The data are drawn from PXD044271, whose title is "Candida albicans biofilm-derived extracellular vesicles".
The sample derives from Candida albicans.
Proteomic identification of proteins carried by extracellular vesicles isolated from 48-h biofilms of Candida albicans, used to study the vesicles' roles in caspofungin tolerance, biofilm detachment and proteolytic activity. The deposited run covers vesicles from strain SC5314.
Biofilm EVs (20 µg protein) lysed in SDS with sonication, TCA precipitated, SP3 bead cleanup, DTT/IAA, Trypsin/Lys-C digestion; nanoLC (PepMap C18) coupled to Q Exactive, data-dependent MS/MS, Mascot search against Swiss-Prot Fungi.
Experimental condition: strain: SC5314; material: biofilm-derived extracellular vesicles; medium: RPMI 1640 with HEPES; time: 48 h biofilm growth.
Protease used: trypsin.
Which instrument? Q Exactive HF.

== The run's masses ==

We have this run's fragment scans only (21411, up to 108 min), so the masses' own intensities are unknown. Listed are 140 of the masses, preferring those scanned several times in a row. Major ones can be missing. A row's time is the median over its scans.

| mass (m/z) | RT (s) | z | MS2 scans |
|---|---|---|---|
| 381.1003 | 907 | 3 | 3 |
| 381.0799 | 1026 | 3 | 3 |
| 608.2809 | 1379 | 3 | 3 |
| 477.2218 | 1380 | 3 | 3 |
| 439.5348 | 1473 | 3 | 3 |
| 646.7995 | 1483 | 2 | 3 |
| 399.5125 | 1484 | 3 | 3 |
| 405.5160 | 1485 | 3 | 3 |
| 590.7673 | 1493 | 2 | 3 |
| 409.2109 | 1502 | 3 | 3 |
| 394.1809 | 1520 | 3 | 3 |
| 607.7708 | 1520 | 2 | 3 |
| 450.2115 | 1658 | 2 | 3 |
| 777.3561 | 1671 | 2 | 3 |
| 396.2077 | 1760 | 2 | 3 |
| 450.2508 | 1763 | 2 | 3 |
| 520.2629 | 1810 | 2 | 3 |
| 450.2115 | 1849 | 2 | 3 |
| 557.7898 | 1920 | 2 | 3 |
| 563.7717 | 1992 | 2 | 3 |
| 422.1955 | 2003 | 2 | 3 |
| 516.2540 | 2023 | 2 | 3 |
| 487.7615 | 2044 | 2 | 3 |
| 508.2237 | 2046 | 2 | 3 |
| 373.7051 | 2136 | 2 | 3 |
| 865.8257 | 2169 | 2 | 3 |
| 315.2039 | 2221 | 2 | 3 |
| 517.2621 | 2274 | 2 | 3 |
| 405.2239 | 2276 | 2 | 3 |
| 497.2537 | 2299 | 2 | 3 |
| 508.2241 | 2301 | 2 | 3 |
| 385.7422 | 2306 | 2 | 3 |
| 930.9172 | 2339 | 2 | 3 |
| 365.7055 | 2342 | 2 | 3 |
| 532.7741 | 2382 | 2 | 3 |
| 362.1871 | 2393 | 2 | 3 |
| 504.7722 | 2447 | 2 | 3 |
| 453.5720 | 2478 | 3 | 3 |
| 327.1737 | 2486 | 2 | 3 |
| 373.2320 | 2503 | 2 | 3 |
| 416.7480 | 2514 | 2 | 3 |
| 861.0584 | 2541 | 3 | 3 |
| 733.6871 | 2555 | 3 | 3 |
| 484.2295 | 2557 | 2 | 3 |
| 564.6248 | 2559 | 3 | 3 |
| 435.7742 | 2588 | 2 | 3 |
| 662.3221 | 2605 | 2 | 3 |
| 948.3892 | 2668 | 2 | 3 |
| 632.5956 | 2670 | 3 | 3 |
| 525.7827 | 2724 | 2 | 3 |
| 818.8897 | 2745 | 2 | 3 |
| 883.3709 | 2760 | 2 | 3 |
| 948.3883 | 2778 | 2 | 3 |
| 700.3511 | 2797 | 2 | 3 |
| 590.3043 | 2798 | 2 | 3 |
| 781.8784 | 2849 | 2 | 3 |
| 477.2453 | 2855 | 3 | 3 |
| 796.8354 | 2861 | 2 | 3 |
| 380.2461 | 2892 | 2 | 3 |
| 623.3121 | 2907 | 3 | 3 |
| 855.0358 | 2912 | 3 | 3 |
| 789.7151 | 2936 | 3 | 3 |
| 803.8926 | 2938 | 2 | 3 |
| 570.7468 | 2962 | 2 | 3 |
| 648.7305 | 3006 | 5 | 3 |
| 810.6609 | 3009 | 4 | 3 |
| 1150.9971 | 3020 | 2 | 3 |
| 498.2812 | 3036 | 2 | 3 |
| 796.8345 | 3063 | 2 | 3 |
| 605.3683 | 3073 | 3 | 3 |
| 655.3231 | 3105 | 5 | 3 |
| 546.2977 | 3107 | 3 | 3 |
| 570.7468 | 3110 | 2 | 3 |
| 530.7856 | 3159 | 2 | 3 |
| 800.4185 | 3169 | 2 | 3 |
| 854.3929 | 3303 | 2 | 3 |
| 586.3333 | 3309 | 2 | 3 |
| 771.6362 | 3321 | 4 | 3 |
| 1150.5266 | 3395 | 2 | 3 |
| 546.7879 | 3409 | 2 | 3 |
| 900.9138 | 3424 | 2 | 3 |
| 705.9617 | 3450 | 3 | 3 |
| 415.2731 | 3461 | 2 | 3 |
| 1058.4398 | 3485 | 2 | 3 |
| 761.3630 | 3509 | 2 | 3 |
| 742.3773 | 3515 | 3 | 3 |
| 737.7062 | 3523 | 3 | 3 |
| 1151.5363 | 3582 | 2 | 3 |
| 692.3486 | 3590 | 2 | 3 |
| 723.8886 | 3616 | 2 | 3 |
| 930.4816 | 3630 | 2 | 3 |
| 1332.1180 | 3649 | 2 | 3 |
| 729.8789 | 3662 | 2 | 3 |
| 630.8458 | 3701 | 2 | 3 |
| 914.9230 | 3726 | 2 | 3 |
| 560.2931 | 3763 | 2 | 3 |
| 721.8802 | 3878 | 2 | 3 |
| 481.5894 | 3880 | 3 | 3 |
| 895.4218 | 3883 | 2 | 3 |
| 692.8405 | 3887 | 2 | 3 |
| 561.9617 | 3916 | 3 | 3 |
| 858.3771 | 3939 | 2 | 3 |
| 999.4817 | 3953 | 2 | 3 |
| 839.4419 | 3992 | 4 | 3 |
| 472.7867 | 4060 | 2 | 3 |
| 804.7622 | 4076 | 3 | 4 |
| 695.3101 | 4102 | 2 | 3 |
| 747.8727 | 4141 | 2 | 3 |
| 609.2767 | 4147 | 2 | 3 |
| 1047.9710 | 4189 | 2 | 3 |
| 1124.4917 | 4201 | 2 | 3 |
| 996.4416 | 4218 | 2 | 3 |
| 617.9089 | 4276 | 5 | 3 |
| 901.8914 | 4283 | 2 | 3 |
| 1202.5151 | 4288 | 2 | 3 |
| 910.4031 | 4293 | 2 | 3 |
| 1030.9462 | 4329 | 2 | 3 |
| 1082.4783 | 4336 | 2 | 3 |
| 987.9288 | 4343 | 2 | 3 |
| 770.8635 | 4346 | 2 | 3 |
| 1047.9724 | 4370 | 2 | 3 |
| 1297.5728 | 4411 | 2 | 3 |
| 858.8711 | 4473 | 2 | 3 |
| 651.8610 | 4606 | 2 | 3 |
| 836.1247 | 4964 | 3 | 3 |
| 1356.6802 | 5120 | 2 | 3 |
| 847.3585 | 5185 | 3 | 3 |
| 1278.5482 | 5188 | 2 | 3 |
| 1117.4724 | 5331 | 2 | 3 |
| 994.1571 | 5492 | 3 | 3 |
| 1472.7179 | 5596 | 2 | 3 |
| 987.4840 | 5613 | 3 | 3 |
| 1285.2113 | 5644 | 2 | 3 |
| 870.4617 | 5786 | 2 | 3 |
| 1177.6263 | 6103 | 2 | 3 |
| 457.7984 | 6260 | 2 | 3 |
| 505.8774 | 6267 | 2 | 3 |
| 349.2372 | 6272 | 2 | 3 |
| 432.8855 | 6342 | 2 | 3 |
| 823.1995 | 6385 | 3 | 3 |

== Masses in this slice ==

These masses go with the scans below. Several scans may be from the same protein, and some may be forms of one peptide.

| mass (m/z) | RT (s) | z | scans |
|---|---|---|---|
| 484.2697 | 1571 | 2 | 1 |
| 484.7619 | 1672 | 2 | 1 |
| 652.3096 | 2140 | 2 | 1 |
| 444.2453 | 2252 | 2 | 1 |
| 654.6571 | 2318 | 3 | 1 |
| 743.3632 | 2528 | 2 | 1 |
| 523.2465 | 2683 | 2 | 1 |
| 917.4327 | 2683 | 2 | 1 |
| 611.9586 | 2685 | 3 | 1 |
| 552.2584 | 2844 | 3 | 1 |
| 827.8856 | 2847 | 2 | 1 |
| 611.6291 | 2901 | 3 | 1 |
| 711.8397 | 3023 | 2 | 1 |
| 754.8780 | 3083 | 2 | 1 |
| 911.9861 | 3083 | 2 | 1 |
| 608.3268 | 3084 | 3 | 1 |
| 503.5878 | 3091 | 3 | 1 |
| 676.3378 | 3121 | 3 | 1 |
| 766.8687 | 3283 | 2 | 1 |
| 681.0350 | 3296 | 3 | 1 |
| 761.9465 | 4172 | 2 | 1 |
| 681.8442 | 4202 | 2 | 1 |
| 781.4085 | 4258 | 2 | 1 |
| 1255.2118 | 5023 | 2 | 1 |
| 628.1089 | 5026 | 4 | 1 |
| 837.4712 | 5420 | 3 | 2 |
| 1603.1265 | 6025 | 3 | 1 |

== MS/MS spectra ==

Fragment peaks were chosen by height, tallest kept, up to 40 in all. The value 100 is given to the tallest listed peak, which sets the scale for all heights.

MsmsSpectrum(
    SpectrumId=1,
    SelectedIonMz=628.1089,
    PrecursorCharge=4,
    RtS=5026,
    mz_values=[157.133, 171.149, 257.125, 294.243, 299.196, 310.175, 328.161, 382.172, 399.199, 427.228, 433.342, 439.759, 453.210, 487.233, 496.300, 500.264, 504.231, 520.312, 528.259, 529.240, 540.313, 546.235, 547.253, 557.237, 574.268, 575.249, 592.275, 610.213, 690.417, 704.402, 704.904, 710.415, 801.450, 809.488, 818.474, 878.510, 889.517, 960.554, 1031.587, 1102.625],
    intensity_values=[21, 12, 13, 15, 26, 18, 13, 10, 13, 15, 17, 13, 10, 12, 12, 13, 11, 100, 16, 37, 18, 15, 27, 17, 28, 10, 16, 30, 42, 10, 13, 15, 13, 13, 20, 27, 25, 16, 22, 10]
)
Hits:
  LGANAILGVSLAAANAAAAAQGIPLYK (confidence 90%)
Fragment matches: int. ANA at 257.125, y_2 at 310.175, int. AAAN at 328.161, b_5 at 427.228, y_4 at 520.312, b_6 at 540.313, y_6 at 690.417, b_8 at 710.415, y_7-17 at 801.450, b_9 at 809.488, y_7 at 818.474, b_10-18 at 878.510, y_8 at 889.517, y_9 at 960.554, y_10 at 1031.587, y_11 at 1102.625

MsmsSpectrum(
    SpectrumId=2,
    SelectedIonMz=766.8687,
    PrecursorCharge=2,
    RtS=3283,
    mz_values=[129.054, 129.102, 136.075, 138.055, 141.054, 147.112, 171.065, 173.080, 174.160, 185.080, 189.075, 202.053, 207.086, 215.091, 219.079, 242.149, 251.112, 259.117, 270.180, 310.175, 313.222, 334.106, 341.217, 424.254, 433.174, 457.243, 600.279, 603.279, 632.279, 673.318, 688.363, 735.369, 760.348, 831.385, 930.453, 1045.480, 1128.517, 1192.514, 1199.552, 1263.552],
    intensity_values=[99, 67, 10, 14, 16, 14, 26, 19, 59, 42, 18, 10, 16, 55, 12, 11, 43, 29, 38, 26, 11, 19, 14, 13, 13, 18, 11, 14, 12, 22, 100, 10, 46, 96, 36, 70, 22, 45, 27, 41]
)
Hits:
  VGIAM[Oxidation]DVASSEFYK (confidence 99%)
Fragment matches: a_2 at 129.102, immonium Y at 136.075, y_1 at 147.112, int. AM[Oxidation] at 219.079, int. GIA at 242.149, b_3 at 270.180, y_2 at 310.175, a_4 at 313.222, int. AM[Oxidation]D at 334.106, b_4 at 341.217, b_5-64 at 424.254, int. AM[Oxidation]DV at 433.174, y_3 at 457.243, y_11-64^2 at 600.279, b_6 at 603.279, y_11^2 at 632.279, y_5 at 673.318, y_6 at 760.348, y_7 at 831.385, y_8 at 930.453, y_9 at 1045.480, y_10-64 at 1128.517, y_10 at 1192.514, y_11-64 at 1199.552, y_11 at 1263.552

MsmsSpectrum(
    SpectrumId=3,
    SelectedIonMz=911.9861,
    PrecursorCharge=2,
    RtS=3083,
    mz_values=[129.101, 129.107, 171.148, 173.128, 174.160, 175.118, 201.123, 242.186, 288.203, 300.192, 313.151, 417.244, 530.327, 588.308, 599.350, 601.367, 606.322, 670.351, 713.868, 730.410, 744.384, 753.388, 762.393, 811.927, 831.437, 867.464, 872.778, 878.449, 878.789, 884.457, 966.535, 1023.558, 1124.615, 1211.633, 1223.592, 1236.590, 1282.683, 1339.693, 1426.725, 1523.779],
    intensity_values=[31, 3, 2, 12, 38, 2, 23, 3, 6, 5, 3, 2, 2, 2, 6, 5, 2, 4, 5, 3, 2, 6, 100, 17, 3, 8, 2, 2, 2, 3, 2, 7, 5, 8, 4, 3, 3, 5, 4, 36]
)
Hits:
  SIVPSGASTGVHEALELR (confidence 99%)
Fragment matches: a_2 at 173.128, y_1 at 175.118, b_2 at 201.123, y_2 at 288.203, b_3 at 300.192, int. PSGA at 313.151, y_3 at 417.244, y_4 at 530.327, y_5 at 601.367, y_11^2 at 606.322, y_13^2 at 670.351, y_14^2 at 713.868, y_6 at 730.410, y_15-18^2 at 753.388, y_15^2 at 762.393, y_16^2 at 811.927, y_7 at 867.464, y_8 at 966.535, y_9 at 1023.558, y_10 at 1124.615, y_11 at 1211.633, y_12 at 1282.683, y_13 at 1339.693, y_14 at 1426.725, y_15 at 1523.779

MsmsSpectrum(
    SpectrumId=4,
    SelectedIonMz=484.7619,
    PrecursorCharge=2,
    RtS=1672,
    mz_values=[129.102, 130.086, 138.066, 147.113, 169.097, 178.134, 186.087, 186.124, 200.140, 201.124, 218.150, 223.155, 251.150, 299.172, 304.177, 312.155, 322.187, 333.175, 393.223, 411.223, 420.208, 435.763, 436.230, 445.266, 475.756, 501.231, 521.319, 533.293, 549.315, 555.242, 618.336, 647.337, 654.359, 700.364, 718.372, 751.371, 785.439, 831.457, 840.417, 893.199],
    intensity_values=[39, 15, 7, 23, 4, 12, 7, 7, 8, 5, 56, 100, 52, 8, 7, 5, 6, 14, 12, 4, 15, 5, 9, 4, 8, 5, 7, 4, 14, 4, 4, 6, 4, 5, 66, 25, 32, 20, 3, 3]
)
Hits:
  HIANISN[Deamidated]AK (confidence 99%)
Fragment matches: y_1-18 at 129.102, y_1-17 at 130.086, y_1 at 147.113, int. AN at 186.087, y_2-18 at 200.140, y_2-17 at 201.124, y_2 at 218.150, a_2 at 223.155, b_2 at 251.150, int. IAN at 299.172, b_3-18 at 304.177, b_3 at 322.187, y_3 at 333.175, y_4 at 420.208, b_4 at 436.230, prec-18^2 at 475.756, a_5 at 521.319, y_5 at 533.293, b_5 at 549.315, b_6-18 at 618.336, y_6 at 647.337, y_7-18 at 700.364, y_7 at 718.372, b_7 at 751.371, y_8 at 831.457

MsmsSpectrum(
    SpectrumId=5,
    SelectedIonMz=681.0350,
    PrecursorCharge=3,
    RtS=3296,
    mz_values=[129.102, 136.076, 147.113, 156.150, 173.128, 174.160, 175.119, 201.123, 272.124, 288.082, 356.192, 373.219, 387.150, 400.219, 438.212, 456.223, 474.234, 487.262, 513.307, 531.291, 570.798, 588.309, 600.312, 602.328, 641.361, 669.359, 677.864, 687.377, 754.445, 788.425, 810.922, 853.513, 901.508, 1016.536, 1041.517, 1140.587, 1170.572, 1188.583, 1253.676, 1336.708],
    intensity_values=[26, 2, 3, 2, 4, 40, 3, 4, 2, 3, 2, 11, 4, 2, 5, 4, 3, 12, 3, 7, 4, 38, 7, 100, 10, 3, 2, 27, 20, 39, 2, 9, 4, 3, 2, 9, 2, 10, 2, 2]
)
Hits:
  VGDKIQIVGDDLTVTNPTR (confidence 99%)
Fragment matches: a_2 at 129.102, int. TV-28 at 173.128, y_1 at 175.119, int. TV at 201.123, b_3 at 272.124, int. GDD at 288.082, y_3-17 at 356.192, y_3 at 373.219, int. VGDD at 387.150, b_4 at 400.219, y_4 at 487.262, b_5 at 513.307, b_11^2 at 570.798, y_5 at 588.309, b_6 at 641.361, b_13^2 at 677.864, y_6 at 687.377, b_7 at 754.445, y_7 at 788.425, b_8 at 853.513, y_8 at 901.508, y_9 at 1016.536, b_11 at 1140.587, y_11-18 at 1170.572, y_11 at 1188.583, b_12 at 1253.676, b_13-18 at 1336.708

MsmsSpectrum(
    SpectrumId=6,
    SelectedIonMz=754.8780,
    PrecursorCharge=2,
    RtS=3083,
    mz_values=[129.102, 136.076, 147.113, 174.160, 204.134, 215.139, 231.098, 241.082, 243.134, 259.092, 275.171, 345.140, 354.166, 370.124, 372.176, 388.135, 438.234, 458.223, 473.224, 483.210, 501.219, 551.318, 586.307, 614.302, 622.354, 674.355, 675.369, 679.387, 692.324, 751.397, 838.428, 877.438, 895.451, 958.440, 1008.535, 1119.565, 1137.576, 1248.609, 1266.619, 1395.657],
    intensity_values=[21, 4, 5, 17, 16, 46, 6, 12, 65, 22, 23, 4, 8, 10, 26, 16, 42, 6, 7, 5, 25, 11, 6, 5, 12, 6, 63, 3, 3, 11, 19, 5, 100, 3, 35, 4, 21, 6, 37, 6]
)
Hits:
  IEEELGSEAIYAGK (confidence 99%)
Fragment matches: y_1-18 at 129.102, immonium Y at 136.076, y_1 at 147.113, y_2 at 204.134, a_2 at 215.139, int. EE-28 at 231.098, int. EE-18 at 241.082, b_2 at 243.134, int. EE at 259.092, y_3 at 275.171, int. GSEA at 345.140, b_3-18 at 354.166, int. EEE-18 at 370.124, b_3 at 372.176, int. EEE at 388.135, y_4 at 438.234, a_4 at 473.224, b_4-18 at 483.210, b_4 at 501.219, y_5 at 551.318, a_5 at 586.307, b_5 at 614.302, y_6 at 622.354, y_7 at 751.397, y_8 at 838.428, y_9-18 at 877.438, y_9 at 895.451, b_9 at 958.440, y_10 at 1008.535, y_11-18 at 1119.565, y_11 at 1137.576, y_12-18 at 1248.609, y_12 at 1266.619, y_13 at 1395.657

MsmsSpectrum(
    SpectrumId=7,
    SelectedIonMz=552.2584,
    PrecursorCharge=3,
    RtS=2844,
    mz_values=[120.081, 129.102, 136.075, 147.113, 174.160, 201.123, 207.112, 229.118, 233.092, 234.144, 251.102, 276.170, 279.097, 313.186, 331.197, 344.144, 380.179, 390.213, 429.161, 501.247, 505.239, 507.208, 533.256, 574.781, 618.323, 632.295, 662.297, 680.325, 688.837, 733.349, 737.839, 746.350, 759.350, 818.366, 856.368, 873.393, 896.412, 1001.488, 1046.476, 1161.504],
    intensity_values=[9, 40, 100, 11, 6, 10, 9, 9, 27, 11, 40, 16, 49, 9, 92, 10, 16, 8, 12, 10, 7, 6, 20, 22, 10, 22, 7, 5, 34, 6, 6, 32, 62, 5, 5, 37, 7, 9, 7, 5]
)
Hits:
  YDLDFKNPESDPSK (confidence 99%)
Fragment matches: immonium F at 120.081, y_1-18 at 129.102, immonium Y at 136.075, y_1 at 147.113, int. DL-28 at 201.123, int. DL at 229.118, y_2 at 234.144, a_2 at 251.102, int. FK at 276.170, b_2 at 279.097, y_3-18 at 313.186, y_3 at 331.197, int. DLD at 344.144, y_7^2 at 380.179, int. FKN at 390.213, int. PESD at 429.161, y_9^2 at 501.247, int. DFKN at 505.239, b_4 at 507.208, y_5 at 533.256, y_10^2 at 574.781, y_11^2 at 632.295, y_6 at 662.297, y_12-17^2 at 680.325, y_12^2 at 688.837, y_13-17^2 at 737.839, y_13^2 at 746.350, y_7 at 759.350, y_8-17 at 856.368, y_8 at 873.393, b_7 at 896.412, y_9 at 1001.488

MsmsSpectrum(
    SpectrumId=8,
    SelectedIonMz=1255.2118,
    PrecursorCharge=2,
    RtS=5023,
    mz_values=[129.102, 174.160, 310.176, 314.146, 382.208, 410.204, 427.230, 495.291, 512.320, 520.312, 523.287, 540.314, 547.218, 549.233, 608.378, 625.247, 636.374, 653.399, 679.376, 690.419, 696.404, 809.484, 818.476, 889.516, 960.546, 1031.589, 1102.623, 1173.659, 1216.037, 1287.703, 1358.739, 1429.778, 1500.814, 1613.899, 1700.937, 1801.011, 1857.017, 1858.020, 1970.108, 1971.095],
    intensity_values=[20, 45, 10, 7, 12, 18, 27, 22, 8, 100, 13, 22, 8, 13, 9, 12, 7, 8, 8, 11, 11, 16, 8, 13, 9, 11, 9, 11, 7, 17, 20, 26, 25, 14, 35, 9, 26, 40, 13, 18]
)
Same neutral mass as scan 1, in a different charge state and at about the same time. Recurring here: that scan's y_2, y_4, y_6, y_7, y_8, y_9, y_10 and y_11.
Hits:
  LGANAILGVSLAAANAAAAAQGIPLYK (confidence 99%)
Fragment matches: y_1-18 at 129.102, y_2 at 310.176, int. GANA at 314.146, b_5-17 at 410.204, b_5 at 427.230, a_6 at 512.320, y_4 at 520.312, b_6-17 at 523.287, b_6 at 540.314, b_7-17 at 636.374, b_7 at 653.399, y_6 at 690.419, b_9 at 809.484, y_7 at 818.476, y_8 at 889.516, y_9 at 960.546, y_10 at 1031.589, y_11 at 1102.623, y_12 at 1173.659, y_13 at 1287.703, y_14 at 1358.739, y_15 at 1429.778, y_16 at 1500.814, y_17 at 1613.899, y_18 at 1700.937, y_20 at 1857.017, y_20 isotope at 1858.020, y_21 at 1970.108, y_21 isotope at 1971.095

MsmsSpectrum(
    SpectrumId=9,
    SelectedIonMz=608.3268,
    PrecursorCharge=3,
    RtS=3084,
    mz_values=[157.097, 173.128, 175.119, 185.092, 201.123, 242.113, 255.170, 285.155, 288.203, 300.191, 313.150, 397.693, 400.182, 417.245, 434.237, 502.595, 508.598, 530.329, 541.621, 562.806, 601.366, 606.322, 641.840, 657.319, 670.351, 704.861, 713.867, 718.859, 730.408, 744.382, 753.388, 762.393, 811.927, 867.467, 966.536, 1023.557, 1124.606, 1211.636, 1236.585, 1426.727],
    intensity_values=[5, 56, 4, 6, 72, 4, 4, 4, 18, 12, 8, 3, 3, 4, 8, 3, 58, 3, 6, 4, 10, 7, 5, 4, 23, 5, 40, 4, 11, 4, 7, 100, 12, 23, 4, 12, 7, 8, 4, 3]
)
Same neutral mass as scan 3, at another charge and at about the same time. Recurring here: that scan's y_10, y_11, y_11^2, y_13^2, y_14, y_14^2, y_15^2 and y_16^2.
Hits:
  SIVPSGASTGVHEALELR (confidence 99%)
Fragment matches: int. GV at 157.097, a_2 at 173.128, y_1 at 175.119, int. PS at 185.092, b_2 at 201.123, int. PSG at 242.113, y_2 at 288.203, b_3 at 300.191, int. PSGA at 313.150, int. PSGAS at 400.182, y_3 at 417.245, y_7^2 at 434.237, y_15^3 at 508.598, y_4 at 530.329, y_16^3 at 541.621, y_10^2 at 562.806, y_5 at 601.366, y_11^2 at 606.322, y_12^2 at 641.840, y_13^2 at 670.351, y_14-18^2 at 704.861, y_14^2 at 713.867, y_6 at 730.408, y_15-18^2 at 753.388, y_15^2 at 762.393, y_16^2 at 811.927, y_7 at 867.467, y_8 at 966.536, y_9 at 1023.557, y_10 at 1124.606, y_11 at 1211.636, y_14 at 1426.727

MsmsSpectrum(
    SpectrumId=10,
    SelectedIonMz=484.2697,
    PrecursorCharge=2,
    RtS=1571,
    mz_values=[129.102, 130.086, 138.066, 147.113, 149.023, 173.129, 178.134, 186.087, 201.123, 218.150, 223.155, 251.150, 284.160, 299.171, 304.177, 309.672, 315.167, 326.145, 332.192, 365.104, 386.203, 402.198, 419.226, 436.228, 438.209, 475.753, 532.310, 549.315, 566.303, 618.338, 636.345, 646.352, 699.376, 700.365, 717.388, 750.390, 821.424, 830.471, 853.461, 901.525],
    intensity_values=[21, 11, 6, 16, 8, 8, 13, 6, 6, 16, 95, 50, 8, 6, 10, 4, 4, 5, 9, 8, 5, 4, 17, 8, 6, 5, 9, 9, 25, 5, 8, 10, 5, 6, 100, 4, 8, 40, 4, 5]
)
Relative to scan 4, this peptide measures about 0.98 Da lighter. Recurring here: scan 4's b_2, b_4, b_5, y_1 and y_2. Shifted by that mass: that scan's b_7 to 750.390, y_3 to 332.192, y_4 to 419.226, y_5 to 532.310, y_6 to 646.352.
Hits:
  HIANISNAK (confidence 99%)
Fragment matches: y_1-18 at 129.102, y_1-17 at 130.086, y_1 at 147.113, int. AN at 186.087, y_2-17 at 201.123, y_2 at 218.150, a_2 at 223.155, b_2 at 251.150, int. IAN at 299.171, b_3-18 at 304.177, b_6-18^2 at 309.672, y_3-17 at 315.167, y_3 at 332.192, int. ANIS at 386.203, y_4-17 at 402.198, y_4 at 419.226, b_4 at 436.228, prec-17^2 at 475.753, y_5 at 532.310, b_5 at 549.315, b_6-18 at 618.338, b_6 at 636.345, y_6 at 646.352, y_7-18 at 699.376, y_7-17 at 700.365, y_7 at 717.388, b_7 at 750.390, b_8 at 821.424, y_8 at 830.471

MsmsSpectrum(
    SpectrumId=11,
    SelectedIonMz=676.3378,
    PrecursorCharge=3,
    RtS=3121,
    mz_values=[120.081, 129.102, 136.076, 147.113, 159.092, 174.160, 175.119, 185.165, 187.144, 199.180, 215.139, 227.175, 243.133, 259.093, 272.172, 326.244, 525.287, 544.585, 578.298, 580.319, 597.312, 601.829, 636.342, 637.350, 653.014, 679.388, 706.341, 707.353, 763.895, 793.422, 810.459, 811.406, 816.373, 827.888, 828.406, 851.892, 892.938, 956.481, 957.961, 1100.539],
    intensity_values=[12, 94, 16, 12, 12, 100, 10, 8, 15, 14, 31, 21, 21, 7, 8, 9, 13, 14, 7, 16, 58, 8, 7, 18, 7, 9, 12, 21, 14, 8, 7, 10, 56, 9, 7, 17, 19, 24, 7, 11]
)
Relative to scan 6, this peptide measures about 518.25 Da heavier. Recurring here: scan 6's b_2 and y_1. Moved by the same mass: that scan's y_3 to 793.422 (y_7 here), y_4 to 956.481 (y_8 here).
Hits:
  IEEELGSEAIYAGKDFQK (confidence 90%)
Fragment matches: immonium F at 120.081, y_1-18 at 129.102, immonium Y at 136.076, y_1 at 147.113, a_2 at 215.139, b_2 at 243.133, y_13^2 at 707.353, y_14^2 at 763.895, y_7 at 793.422, y_16^2 at 892.938, y_8 at 956.481

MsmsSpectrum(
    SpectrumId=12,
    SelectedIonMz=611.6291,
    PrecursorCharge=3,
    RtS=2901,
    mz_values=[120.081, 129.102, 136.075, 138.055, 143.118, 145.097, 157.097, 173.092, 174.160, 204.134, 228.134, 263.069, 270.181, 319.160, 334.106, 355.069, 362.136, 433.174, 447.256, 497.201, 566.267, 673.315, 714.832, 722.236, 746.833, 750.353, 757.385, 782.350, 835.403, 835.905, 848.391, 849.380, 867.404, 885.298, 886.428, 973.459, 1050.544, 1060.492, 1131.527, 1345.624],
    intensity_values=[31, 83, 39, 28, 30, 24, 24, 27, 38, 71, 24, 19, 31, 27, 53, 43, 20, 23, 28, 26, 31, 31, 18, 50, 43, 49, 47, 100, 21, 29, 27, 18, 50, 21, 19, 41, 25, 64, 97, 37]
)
Relative to scan 2, this peptide measures about 300.14 Da heavier. Recurring here: that scan's b_3. Moved by the same mass: scan 2's y_1 to 447.256 (y_4 here), y_3 to 757.385 (y_6 here), y_5 to 973.459 (y_8 here), y_6 to 1060.492 (y_9 here), y_7 to 1131.527 (y_10 here).
Hits:
  VGIAM[Oxidation]DVASSEFYKDGK (confidence 99%)
Fragment matches: immonium F at 120.081, a_2 at 129.102, immonium Y at 136.075, b_2 at 157.097, y_2 at 204.134, int. M[Oxidation]D at 263.069, b_3 at 270.181, y_3 at 319.160, int. AM[Oxidation]D at 334.106, int. M[Oxidation]DV at 362.136, int. AM[Oxidation]DV at 433.174, y_4 at 447.256, y_10^2 at 566.267, y_12^2 at 673.315, y_13-64^2 at 714.832, y_13^2 at 746.833, y_14-64^2 at 750.353, y_6 at 757.385, y_14^2 at 782.350, y_16-64^2 at 835.403, y_16-64^2 isotope at 835.905, y_16^2 at 867.404, y_7 at 886.428, y_8 at 973.459, y_9 at 1060.492, y_10 at 1131.527, y_12 at 1345.624

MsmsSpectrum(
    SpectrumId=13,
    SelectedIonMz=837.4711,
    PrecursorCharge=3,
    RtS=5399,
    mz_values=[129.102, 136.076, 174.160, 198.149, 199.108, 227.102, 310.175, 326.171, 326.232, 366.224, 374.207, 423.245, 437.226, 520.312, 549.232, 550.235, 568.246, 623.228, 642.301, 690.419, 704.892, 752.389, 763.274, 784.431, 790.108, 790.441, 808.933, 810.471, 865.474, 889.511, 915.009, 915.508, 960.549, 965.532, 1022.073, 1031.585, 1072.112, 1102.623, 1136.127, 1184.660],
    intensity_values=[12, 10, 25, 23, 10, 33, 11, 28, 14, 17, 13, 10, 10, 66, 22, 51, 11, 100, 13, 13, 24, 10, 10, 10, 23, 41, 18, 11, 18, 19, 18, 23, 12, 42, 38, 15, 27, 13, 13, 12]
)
Against scan 8, this peptide measures about 0.98 Da heavier. Recurring here: scan 8's y_2, y_4, y_6, y_8, y_9, y_10 and y_11. Moved by the same mass: that scan's b_9 to 810.471.
Hits:
  LGAN[Deamidated]AILGVSLAAANAAAAAQGIPLYK (confidence 75%)
Fragment matches: y_1-18 at 129.102, immonium Y at 136.076, y_2 at 310.175, y_4 at 520.312, y_6 at 690.419, b_9 at 810.471, y_8 at 889.511, y_9 at 960.549, y_10 at 1031.585, y_11 at 1102.623

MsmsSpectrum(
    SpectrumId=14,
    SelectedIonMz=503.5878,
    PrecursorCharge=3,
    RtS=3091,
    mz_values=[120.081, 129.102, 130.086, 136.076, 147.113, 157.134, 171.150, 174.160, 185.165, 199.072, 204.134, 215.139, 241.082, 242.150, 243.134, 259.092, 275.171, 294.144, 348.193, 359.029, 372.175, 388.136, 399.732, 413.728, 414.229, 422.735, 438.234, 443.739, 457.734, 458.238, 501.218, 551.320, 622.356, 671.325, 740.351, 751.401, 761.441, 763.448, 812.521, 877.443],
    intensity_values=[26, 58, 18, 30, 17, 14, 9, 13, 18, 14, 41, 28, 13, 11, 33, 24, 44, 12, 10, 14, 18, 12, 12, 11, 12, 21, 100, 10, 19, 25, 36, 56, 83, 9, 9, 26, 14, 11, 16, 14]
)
Same neutral mass as scan 6, at another charge and at about the same time. Recurring here: scan 6's b_4, y_1, y_2, y_3, y_4, y_5, y_6 and y_7.
Hits:
  IEEELGSEAIYAGK (confidence 99%)
Fragment matches: y_1-18 at 129.102, y_1-17 at 130.086, immonium Y at 136.076, y_1 at 147.113, y_2 at 204.134, a_2 at 215.139, int. EE-18 at 241.082, b_2 at 243.134, int. EE at 259.092, y_3 at 275.171, int. AIY at 348.193, b_3 at 372.175, int. EEE at 388.136, y_4 at 438.234, b_4 at 501.218, y_5 at 551.320, y_6 at 622.356, b_6 at 671.325, b_7-18 at 740.351, y_7 at 751.401, y_9-18 at 877.443

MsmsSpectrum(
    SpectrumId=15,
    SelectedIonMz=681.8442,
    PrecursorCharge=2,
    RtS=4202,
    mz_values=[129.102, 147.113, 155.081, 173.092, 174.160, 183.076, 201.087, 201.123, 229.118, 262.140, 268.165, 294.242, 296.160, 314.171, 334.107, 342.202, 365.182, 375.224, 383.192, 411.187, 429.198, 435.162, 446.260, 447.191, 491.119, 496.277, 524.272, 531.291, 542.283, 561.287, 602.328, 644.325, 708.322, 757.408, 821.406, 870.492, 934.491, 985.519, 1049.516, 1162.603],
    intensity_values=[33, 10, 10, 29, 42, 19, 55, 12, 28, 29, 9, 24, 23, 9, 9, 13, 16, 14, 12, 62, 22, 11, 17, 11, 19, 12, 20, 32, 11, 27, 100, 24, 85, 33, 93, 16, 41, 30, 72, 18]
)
Hits:
  EALDLIM[Oxidation]DAIDK (confidence 99%)
Fragment matches: y_1-18 at 129.102, y_1 at 147.113, a_2 at 173.092, b_2-18 at 183.076, b_2 at 201.087, int. LD-28 at 201.123, int. LD at 229.118, y_2 at 262.140, b_3-18 at 296.160, b_3 at 314.171, int. M[Oxidation]DA at 334.107, int. LDL at 342.202, y_3 at 375.224, b_4-18 at 411.187, b_4 at 429.198, y_4 at 446.260, int. IM[Oxidation]DA at 447.191, b_5-18 at 524.272, b_5 at 542.283, y_5 at 561.287, y_6-64 at 644.325, y_6 at 708.322, y_7-64 at 757.408, y_7 at 821.406, y_8-64 at 870.492, y_8 at 934.491, y_9-64 at 985.519, y_9 at 1049.516, y_10 at 1162.603

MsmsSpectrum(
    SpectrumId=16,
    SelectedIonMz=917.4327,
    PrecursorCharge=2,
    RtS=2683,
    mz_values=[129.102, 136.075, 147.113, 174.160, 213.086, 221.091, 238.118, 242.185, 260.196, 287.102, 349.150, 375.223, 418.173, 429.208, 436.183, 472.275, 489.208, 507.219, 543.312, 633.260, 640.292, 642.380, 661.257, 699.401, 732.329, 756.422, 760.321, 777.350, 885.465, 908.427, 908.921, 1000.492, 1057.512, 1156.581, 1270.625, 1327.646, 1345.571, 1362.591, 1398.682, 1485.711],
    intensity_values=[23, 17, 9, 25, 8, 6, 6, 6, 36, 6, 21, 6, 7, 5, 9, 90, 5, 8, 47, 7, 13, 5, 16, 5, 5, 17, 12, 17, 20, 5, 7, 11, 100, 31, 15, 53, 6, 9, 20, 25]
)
Hits:
  YGQSAGNVGDEGGVAPDIK (confidence 99%)
Fragment matches: y_1-18 at 129.102, immonium Y at 136.075, y_1 at 147.113, int. PD at 213.086, b_2 at 221.091, y_2-18 at 242.185, y_2 at 260.196, b_3 at 349.150, y_3 at 375.223, b_4-18 at 418.173, b_4 at 436.183, y_4 at 472.275, b_5-18 at 489.208, b_5 at 507.219, y_5 at 543.312, y_6 at 642.380, b_7-17 at 661.257, y_7 at 699.401, y_8 at 756.422, b_8-17 at 760.321, b_8 at 777.350, y_9 at 885.465, prec-18^2 at 908.427, prec-17^2 at 908.921, y_10 at 1000.492, y_11 at 1057.512, y_12 at 1156.581, y_13 at 1270.625, y_14 at 1327.646, b_15-17 at 1345.571, b_15 at 1362.591, y_15 at 1398.682, y_16 at 1485.711

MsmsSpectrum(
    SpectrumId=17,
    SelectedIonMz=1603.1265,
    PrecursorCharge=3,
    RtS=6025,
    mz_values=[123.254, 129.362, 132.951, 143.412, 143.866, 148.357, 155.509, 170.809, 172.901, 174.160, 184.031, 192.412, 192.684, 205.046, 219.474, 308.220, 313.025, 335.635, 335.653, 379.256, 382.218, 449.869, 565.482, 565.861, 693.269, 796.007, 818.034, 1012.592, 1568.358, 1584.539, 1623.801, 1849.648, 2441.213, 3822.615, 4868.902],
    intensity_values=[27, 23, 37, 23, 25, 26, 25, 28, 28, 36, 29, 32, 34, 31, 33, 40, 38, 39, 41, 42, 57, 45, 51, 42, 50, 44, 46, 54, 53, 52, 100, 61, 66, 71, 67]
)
Hits: unidentified

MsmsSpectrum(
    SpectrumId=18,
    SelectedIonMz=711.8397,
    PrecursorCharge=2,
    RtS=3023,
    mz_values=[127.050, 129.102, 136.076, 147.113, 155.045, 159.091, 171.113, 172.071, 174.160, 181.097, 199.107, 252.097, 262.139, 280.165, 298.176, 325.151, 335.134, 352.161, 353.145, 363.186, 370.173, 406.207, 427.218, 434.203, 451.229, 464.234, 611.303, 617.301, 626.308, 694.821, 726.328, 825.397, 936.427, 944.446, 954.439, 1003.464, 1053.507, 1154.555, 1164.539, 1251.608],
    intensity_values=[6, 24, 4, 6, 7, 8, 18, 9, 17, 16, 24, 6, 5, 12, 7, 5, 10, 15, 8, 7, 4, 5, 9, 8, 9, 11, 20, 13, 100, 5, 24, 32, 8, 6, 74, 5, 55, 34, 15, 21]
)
Hits:
  GNPTVEVDFTTDK (confidence 99%)
Fragment matches: y_1-18 at 129.102, y_1 at 147.113, b_2-17 at 155.045, int. PT-28 at 171.113, b_2 at 172.071, int. PT-18 at 181.097, int. PT at 199.107, b_3-17 at 252.097, y_2 at 262.139, int. PTV-18 at 280.165, int. PTV at 298.176, b_4-18 at 352.161, b_4-17 at 353.145, y_3 at 363.186, b_4 at 370.173, int. PTVE at 427.218, b_5-18 at 451.229, y_4 at 464.234, y_5 at 611.303, y_11-18^2 at 617.301, y_11^2 at 626.308, y_6 at 726.328, y_7 at 825.397, y_8-18 at 936.427, y_8 at 954.439, y_9 at 1053.507, y_10 at 1154.555, y_11 at 1251.608

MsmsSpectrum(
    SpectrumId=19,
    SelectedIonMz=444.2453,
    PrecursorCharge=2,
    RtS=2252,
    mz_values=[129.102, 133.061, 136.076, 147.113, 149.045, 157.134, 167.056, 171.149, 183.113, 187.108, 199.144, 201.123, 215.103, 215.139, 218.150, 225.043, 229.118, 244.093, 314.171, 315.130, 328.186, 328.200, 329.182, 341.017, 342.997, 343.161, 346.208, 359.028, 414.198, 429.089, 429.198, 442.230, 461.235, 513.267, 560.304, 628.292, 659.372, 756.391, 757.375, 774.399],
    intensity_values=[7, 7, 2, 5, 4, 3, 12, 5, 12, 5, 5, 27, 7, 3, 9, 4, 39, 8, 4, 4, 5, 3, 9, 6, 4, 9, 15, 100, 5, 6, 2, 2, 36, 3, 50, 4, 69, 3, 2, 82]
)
Hits:
  IDVVDQAK (confidence 99%)
Fragment matches: y_1-18 at 129.102, y_1 at 147.113, int. VV-28 at 171.149, int. DV-28 at 187.108, int. VV at 199.144, a_2 at 201.123, int. DV at 215.103, y_2 at 218.150, b_2 at 229.118, int. DQ at 244.093, int. DVV at 314.171, int. DQA at 315.130, b_3 at 328.186, y_3-18 at 328.200, y_3-17 at 329.182, int. VDQ at 343.161, y_3 at 346.208, int. VDQA at 414.198, int. DVVD at 429.198, int. VVDQ at 442.230, y_4 at 461.235, y_5 at 560.304, y_6 at 659.372, y_7-18 at 756.391, y_7-17 at 757.375, y_7 at 774.399

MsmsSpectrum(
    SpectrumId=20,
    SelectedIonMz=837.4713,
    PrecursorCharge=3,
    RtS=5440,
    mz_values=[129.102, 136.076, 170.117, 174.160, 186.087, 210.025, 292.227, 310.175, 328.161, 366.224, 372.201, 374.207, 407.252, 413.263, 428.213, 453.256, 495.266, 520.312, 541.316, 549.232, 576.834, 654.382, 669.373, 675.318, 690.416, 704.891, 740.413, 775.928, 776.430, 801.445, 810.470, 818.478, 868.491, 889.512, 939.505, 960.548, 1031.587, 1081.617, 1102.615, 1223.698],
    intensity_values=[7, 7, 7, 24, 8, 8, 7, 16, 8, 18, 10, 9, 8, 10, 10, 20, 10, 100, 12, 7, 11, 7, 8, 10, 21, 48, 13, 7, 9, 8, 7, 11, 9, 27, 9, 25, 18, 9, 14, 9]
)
Compared with scan 8, the neutral mass is about 0.98 Da heavier. Shared peaks include that scan's y_2, y_4, y_6, y_7, y_8, y_9, y_10 and y_11. Moved by the same mass: that scan's b_5 to 428.213, b_7 to 654.382, b_9 to 810.470.
Hits:
  LGAN[Deamidated]AILGVSLAAANAAAAAQGIPLYK (confidence 90%)
Fragment matches: y_1-18 at 129.102, immonium Y at 136.076, int. AN at 186.087, y_2 at 310.175, int. AAAN at 328.161, int. PLY at 374.207, b_5 at 428.213, y_4 at 520.312, b_7 at 654.382, y_6 at 690.416, y_7-17 at 801.445, b_9 at 810.470, y_7 at 818.478, y_8 at 889.512, y_9 at 960.548, y_10 at 1031.587, b_12 at 1081.617, y_11 at 1102.615, b_14 at 1223.698

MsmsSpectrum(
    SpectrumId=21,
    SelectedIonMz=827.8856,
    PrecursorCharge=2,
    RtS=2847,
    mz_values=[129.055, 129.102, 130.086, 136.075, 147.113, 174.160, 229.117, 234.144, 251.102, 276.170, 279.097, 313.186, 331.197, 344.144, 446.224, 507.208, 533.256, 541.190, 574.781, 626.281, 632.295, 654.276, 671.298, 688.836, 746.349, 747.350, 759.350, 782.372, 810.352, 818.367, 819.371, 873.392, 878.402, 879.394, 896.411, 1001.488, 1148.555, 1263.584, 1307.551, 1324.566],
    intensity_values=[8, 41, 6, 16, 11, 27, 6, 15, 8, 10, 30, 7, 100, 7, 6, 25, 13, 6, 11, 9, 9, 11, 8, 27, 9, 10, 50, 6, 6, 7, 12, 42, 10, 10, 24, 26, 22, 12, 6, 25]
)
Same neutral mass as scan 7, at another charge and at about the same time. Recurring here: that scan's y_5, y_7, y_8, y_9, y_10^2, y_11^2, y_12^2 and y_13^2.
Hits:
  YDLDFKNPESDPSK (confidence 99%)
Fragment matches: y_1-18 at 129.102, y_1-17 at 130.086, immonium Y at 136.075, y_1 at 147.113, int. DL at 229.117, y_2 at 234.144, a_2 at 251.102, int. FK at 276.170, b_2 at 279.097, y_3-18 at 313.186, y_3 at 331.197, int. DLD at 344.144, y_4 at 446.224, b_4 at 507.208, y_5 at 533.256, y_10^2 at 574.781, a_5 at 626.281, y_11^2 at 632.295, b_5 at 654.276, y_12^2 at 688.836, y_13^2 at 746.349, y_7 at 759.350, b_6 at 782.372, prec-17^2 at 819.371, y_8 at 873.392, b_7-18 at 878.402, b_7-17 at 879.394, b_7 at 896.411, y_9 at 1001.488, y_10 at 1148.555, y_11 at 1263.584, b_11-17 at 1307.551, b_11 at 1324.566

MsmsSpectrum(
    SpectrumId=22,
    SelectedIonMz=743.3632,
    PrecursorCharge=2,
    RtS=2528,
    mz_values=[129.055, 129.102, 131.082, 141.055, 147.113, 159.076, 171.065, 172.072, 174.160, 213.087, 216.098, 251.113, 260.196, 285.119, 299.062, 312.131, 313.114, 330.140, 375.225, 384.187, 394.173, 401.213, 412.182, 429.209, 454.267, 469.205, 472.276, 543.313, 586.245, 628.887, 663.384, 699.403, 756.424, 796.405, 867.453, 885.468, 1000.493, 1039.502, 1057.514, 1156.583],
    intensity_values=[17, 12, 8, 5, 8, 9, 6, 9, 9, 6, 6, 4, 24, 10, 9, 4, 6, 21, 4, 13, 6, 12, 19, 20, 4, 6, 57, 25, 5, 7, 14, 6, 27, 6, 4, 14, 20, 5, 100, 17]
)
Relative to scan 16, this peptide measures about 348.14 Da lighter. Recurring here: that scan's y_4, y_5, y_7, y_8, y_9, y_10, y_11 and y_12. Moved by the same mass: that scan's b_5 to 159.076 (b_2 here), b_8 to 429.209 (b_5 here).
Hits:
  SAGNVGDEGGVAPDIK (confidence 99%)
Fragment matches: y_1-18 at 129.102, a_2 at 131.082, y_1 at 147.113, b_2 at 159.076, int. GN at 172.072, int. PD at 213.087, b_3 at 216.098, y_2 at 260.196, b_4-18 at 312.131, b_4-17 at 313.114, b_4 at 330.140, y_3 at 375.225, a_5 at 401.213, b_5-17 at 412.182, b_5 at 429.209, y_4-18 at 454.267, b_6-17 at 469.205, y_4 at 472.276, y_5 at 543.313, y_7 at 699.403, y_8 at 756.424, y_9-18 at 867.453, y_9 at 885.468, y_10 at 1000.493, y_11-18 at 1039.502, y_11 at 1057.514, y_12 at 1156.583

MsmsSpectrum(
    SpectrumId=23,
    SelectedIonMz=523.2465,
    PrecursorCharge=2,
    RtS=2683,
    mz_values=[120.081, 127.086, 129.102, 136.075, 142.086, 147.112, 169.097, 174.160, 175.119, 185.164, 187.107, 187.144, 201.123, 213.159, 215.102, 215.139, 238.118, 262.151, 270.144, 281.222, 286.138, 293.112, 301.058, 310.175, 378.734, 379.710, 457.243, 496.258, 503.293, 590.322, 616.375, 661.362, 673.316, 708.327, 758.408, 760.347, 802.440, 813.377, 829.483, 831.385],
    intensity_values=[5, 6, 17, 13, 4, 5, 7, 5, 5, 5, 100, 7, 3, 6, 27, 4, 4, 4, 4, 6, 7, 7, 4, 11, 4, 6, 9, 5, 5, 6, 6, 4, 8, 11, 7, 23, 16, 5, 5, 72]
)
Against scan 2, this peptide measures about 487.24 Da lighter. Shared peaks include scan 2's y_1, y_2, y_3, y_5, y_6 and y_7.
Hits:
  DVASSEFYK (confidence 99%)
Fragment matches: immonium F at 120.081, y_1-18 at 129.102, immonium Y at 136.075, y_1 at 147.112, a_2 at 187.107, b_2 at 215.102, b_3 at 286.138, y_2 at 310.175, y_3 at 457.243, y_5 at 673.316, y_6 at 760.347, y_7-18 at 813.377, y_7 at 831.385

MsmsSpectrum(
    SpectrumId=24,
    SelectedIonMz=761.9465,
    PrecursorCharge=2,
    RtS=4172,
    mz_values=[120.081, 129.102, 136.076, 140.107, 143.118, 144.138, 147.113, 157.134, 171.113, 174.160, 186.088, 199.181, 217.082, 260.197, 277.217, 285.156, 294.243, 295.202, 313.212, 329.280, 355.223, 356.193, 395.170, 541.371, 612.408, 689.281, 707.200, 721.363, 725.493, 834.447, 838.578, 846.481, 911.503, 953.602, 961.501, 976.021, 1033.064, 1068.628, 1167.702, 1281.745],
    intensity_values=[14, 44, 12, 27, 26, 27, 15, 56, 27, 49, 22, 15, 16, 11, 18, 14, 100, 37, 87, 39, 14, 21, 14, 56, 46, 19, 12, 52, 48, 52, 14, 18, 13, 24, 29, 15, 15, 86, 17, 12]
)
Hits:
  AVANVN[Deamidated]DIIAPALIK (confidence 99%)
Fragment matches: y_1-18 at 129.102, a_2 at 143.118, y_1 at 147.113, b_2 at 171.113, y_2 at 260.197, int. VAN at 285.156, b_4 at 356.193, y_5 at 541.371, y_6 at 612.408, y_7 at 725.493, y_8 at 838.578, y_9 at 953.602, y_10 at 1068.628, y_11 at 1167.702, y_12 at 1281.745

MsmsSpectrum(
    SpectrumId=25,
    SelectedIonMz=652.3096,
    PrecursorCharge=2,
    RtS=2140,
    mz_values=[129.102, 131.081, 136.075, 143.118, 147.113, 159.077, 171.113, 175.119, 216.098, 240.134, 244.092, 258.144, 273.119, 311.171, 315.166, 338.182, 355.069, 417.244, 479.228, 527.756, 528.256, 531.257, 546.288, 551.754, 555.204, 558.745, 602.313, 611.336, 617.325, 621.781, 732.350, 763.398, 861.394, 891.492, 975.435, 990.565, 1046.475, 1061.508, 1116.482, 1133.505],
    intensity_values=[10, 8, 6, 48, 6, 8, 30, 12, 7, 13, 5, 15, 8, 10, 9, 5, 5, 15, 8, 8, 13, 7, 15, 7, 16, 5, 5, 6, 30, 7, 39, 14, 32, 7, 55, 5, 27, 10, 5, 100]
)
Hits:
  AVSANEDAELER (confidence 99%)
Fragment matches: int. SA-28 at 131.081, a_2 at 143.118, int. SA at 159.077, b_2 at 171.113, y_1 at 175.119, int. NE-28 at 216.098, b_3-18 at 240.134, int. NE at 244.092, b_3 at 258.144, int. SAN at 273.119, b_4-18 at 311.171, y_3 at 417.244, y_4 at 546.288, y_10-17^2 at 558.745, y_5 at 617.325, y_6 at 732.350, y_7 at 861.394, y_8 at 975.435, y_9 at 1046.475, y_10-17 at 1116.482, y_10 at 1133.505

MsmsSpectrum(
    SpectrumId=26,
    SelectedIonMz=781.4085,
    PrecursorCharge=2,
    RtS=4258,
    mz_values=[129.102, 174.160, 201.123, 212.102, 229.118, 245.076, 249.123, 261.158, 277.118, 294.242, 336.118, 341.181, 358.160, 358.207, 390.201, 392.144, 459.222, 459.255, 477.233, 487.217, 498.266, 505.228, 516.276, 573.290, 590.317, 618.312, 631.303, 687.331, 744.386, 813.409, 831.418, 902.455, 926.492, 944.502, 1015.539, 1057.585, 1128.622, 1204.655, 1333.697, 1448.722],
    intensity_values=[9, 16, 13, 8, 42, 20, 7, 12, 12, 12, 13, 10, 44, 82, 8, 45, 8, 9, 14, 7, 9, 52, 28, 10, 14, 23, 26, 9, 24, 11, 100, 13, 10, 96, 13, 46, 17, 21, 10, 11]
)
Hits:
  IDEFLLSLDGTPNK (confidence 99%)
Fragment matches: y_1-18 at 129.102, a_2 at 201.123, int. PN at 212.102, b_2 at 229.118, int. DE at 245.076, int. EF-28 at 249.123, y_2 at 261.158, int. EF at 277.118, y_3-17 at 341.181, b_3 at 358.160, y_3 at 358.207, int. EFL at 390.201, int. DEF at 392.144, y_4 at 459.255, a_4 at 477.233, b_4-18 at 487.217, y_5-18 at 498.266, b_4 at 505.228, y_5 at 516.276, a_5 at 590.317, b_5 at 618.312, y_6 at 631.303, y_7 at 744.386, y_8-18 at 813.409, y_8 at 831.418, y_9-18 at 926.492, y_9 at 944.502, y_10 at 1057.585, y_11 at 1204.655, y_12 at 1333.697, y_13 at 1448.722

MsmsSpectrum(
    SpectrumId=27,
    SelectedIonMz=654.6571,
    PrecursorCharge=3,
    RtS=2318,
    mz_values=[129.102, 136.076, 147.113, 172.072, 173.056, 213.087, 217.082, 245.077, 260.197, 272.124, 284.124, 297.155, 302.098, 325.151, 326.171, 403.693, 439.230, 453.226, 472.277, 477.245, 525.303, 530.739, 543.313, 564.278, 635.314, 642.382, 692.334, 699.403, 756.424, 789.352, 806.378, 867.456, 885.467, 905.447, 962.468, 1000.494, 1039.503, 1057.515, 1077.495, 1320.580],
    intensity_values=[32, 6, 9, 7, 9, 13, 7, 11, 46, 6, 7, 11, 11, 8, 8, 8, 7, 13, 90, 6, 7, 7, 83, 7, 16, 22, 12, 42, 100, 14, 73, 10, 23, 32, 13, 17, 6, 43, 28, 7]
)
Against scan 16, the neutral mass is about 128.10 Da heavier. The peaks in common include that scan's y_4, y_5, y_6, y_7, y_8, y_9, y_10 and y_11. Shifted by that mass: scan 16's b_3 to 477.245 (b_4 here), b_4 to 564.278 (b_5 here), b_5 to 635.314 (b_6 here), b_8 to 905.447 (b_9 here).
Hits:
  KYGQSAGNVGDEGGVAPDIK (confidence 99%)
Fragment matches: y_1-18 at 129.102, immonium Y at 136.076, y_1 at 147.113, int. GN at 172.072, int. GD at 173.056, int. PD at 213.087, int. DE-28 at 217.082, int. DE at 245.077, y_2 at 260.197, int. VGD at 272.124, int. APD at 284.124, int. GDE at 302.098, int. PDI at 326.171, b_8^2 at 403.693, b_9^2 at 453.226, y_4 at 472.277, b_4 at 477.245, y_5-18 at 525.303, b_11-17^2 at 530.739, y_5 at 543.313, b_5 at 564.278, b_6 at 635.314, y_6 at 642.382, b_7 at 692.334, y_7 at 699.403, y_8 at 756.424, b_8-17 at 789.352, b_8 at 806.378, y_9-18 at 867.456, y_9 at 885.467, b_9 at 905.447, b_10 at 962.468, y_10 at 1000.494, y_11-18 at 1039.503, y_11 at 1057.515, b_11 at 1077.495, b_14 at 1320.580

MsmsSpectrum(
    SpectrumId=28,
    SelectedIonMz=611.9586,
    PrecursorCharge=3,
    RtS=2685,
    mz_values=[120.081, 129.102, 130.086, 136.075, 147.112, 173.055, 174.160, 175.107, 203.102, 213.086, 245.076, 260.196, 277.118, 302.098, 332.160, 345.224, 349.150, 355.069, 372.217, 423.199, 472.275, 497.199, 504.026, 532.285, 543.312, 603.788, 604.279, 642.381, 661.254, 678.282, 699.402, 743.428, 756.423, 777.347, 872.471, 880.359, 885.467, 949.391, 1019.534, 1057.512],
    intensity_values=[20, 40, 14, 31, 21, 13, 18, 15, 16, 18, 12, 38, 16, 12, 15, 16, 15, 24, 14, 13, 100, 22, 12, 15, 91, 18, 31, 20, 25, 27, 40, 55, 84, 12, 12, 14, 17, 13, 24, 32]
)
The same neutral mass as scan 16, at another charge and at about the same time. The peaks in common include scan 16's y_2, y_4, y_5, y_6, y_7, y_8, y_9 and y_11.
Hits:
  YGQSAGNVGDEGGVAPDIK (confidence 99%)
Fragment matches: y_1-18 at 129.102, y_1-17 at 130.086, immonium Y at 136.075, y_1 at 147.112, int. GD at 173.055, int. PD at 213.086, int. DE at 245.076, y_2 at 260.196, int. GDE at 302.098, b_3 at 349.150, y_4 at 472.275, y_5 at 543.312, y_6 at 642.381, b_7-17 at 661.254, b_7 at 678.282, y_7 at 699.402, y_8 at 756.423, b_8 at 777.347, y_9 at 885.467, b_10 at 949.391, y_11 at 1057.512

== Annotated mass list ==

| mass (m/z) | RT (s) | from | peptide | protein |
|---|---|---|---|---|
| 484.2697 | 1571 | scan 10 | HIANISNAK | ENO1 |
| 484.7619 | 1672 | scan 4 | HIANISN[Deamidated]AK | ENO1 |
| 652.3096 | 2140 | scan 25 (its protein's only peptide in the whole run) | AVSANEDAELER | SUI2 (rests on one peptide) |
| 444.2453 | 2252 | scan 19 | IDVVDQAK | ENO1 |
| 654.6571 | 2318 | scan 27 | KYGQSAGNVGDEGGVAPDIK | ENO1 |
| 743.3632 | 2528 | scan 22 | SAGNVGDEGGVAPDIK | ENO1 |
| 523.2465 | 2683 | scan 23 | DVASSEFYK | ENO1 |
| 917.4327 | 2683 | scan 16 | YGQSAGNVGDEGGVAPDIK | ENO1 |
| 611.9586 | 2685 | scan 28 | YGQSAGNVGDEGGVAPDIK | ENO1 |
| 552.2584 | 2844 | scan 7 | YDLDFKNPESDPSK | ENO1 |
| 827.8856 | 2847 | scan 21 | YDLDFKNPESDPSK | ENO1 |
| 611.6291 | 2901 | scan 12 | VGIAM[Oxidation]DVASSEFYKDGK | ENO1 |
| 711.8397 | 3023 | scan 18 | GNPTVEVDFTTDK | ENO1 |
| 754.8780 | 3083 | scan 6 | IEEELGSEAIYAGK | ENO1 |
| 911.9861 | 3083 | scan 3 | SIVPSGASTGVHEALELR | ENO1 |
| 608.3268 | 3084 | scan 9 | SIVPSGASTGVHEALELR | ENO1 |
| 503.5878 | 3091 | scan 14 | IEEELGSEAIYAGK | ENO1 |
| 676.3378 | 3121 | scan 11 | IEEELGSEAIYAGKDFQK | ENO1 |
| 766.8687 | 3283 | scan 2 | VGIAM[Oxidation]DVASSEFYK | ENO1 |
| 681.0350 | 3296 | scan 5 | VGDKIQIVGDDLTVTNPTR | ENO1 |
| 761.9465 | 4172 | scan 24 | AVANVN[Deamidated]DIIAPALIK | ENO1 |
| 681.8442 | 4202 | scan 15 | EALDLIM[Oxidation]DAIDK | ENO1 |
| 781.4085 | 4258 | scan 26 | IDEFLLSLDGTPNK | ENO1 |
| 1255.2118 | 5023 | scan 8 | LGANAILGVSLAAANAAAAAQGIPLYK | ENO1 |
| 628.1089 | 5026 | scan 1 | LGANAILGVSLAAANAAAAAQGIPLYK | ENO1 |
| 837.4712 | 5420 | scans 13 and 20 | LGAN[Deamidated]AILGVSLAAANAAAAAQGIPLYK | ENO1 |
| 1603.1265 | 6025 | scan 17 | no label | - |

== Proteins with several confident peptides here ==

- Scans 1, 2, 3, 4, 5, 6, 7, 8, 9, 10, 11, 12, 14, 15, 16, 18, 19, 20, 21, 22, 23, 24, 26, 27 and 28: 18 peptides of Enolase 1 (ENO1, P30575). These scans cover residues 17-29, 34-51, 66-80, 83-104, 107-142, 202-221, 225-236, 243-273, 315-333 and 419-436 of its 440 residues. Scan 13 may belong here too.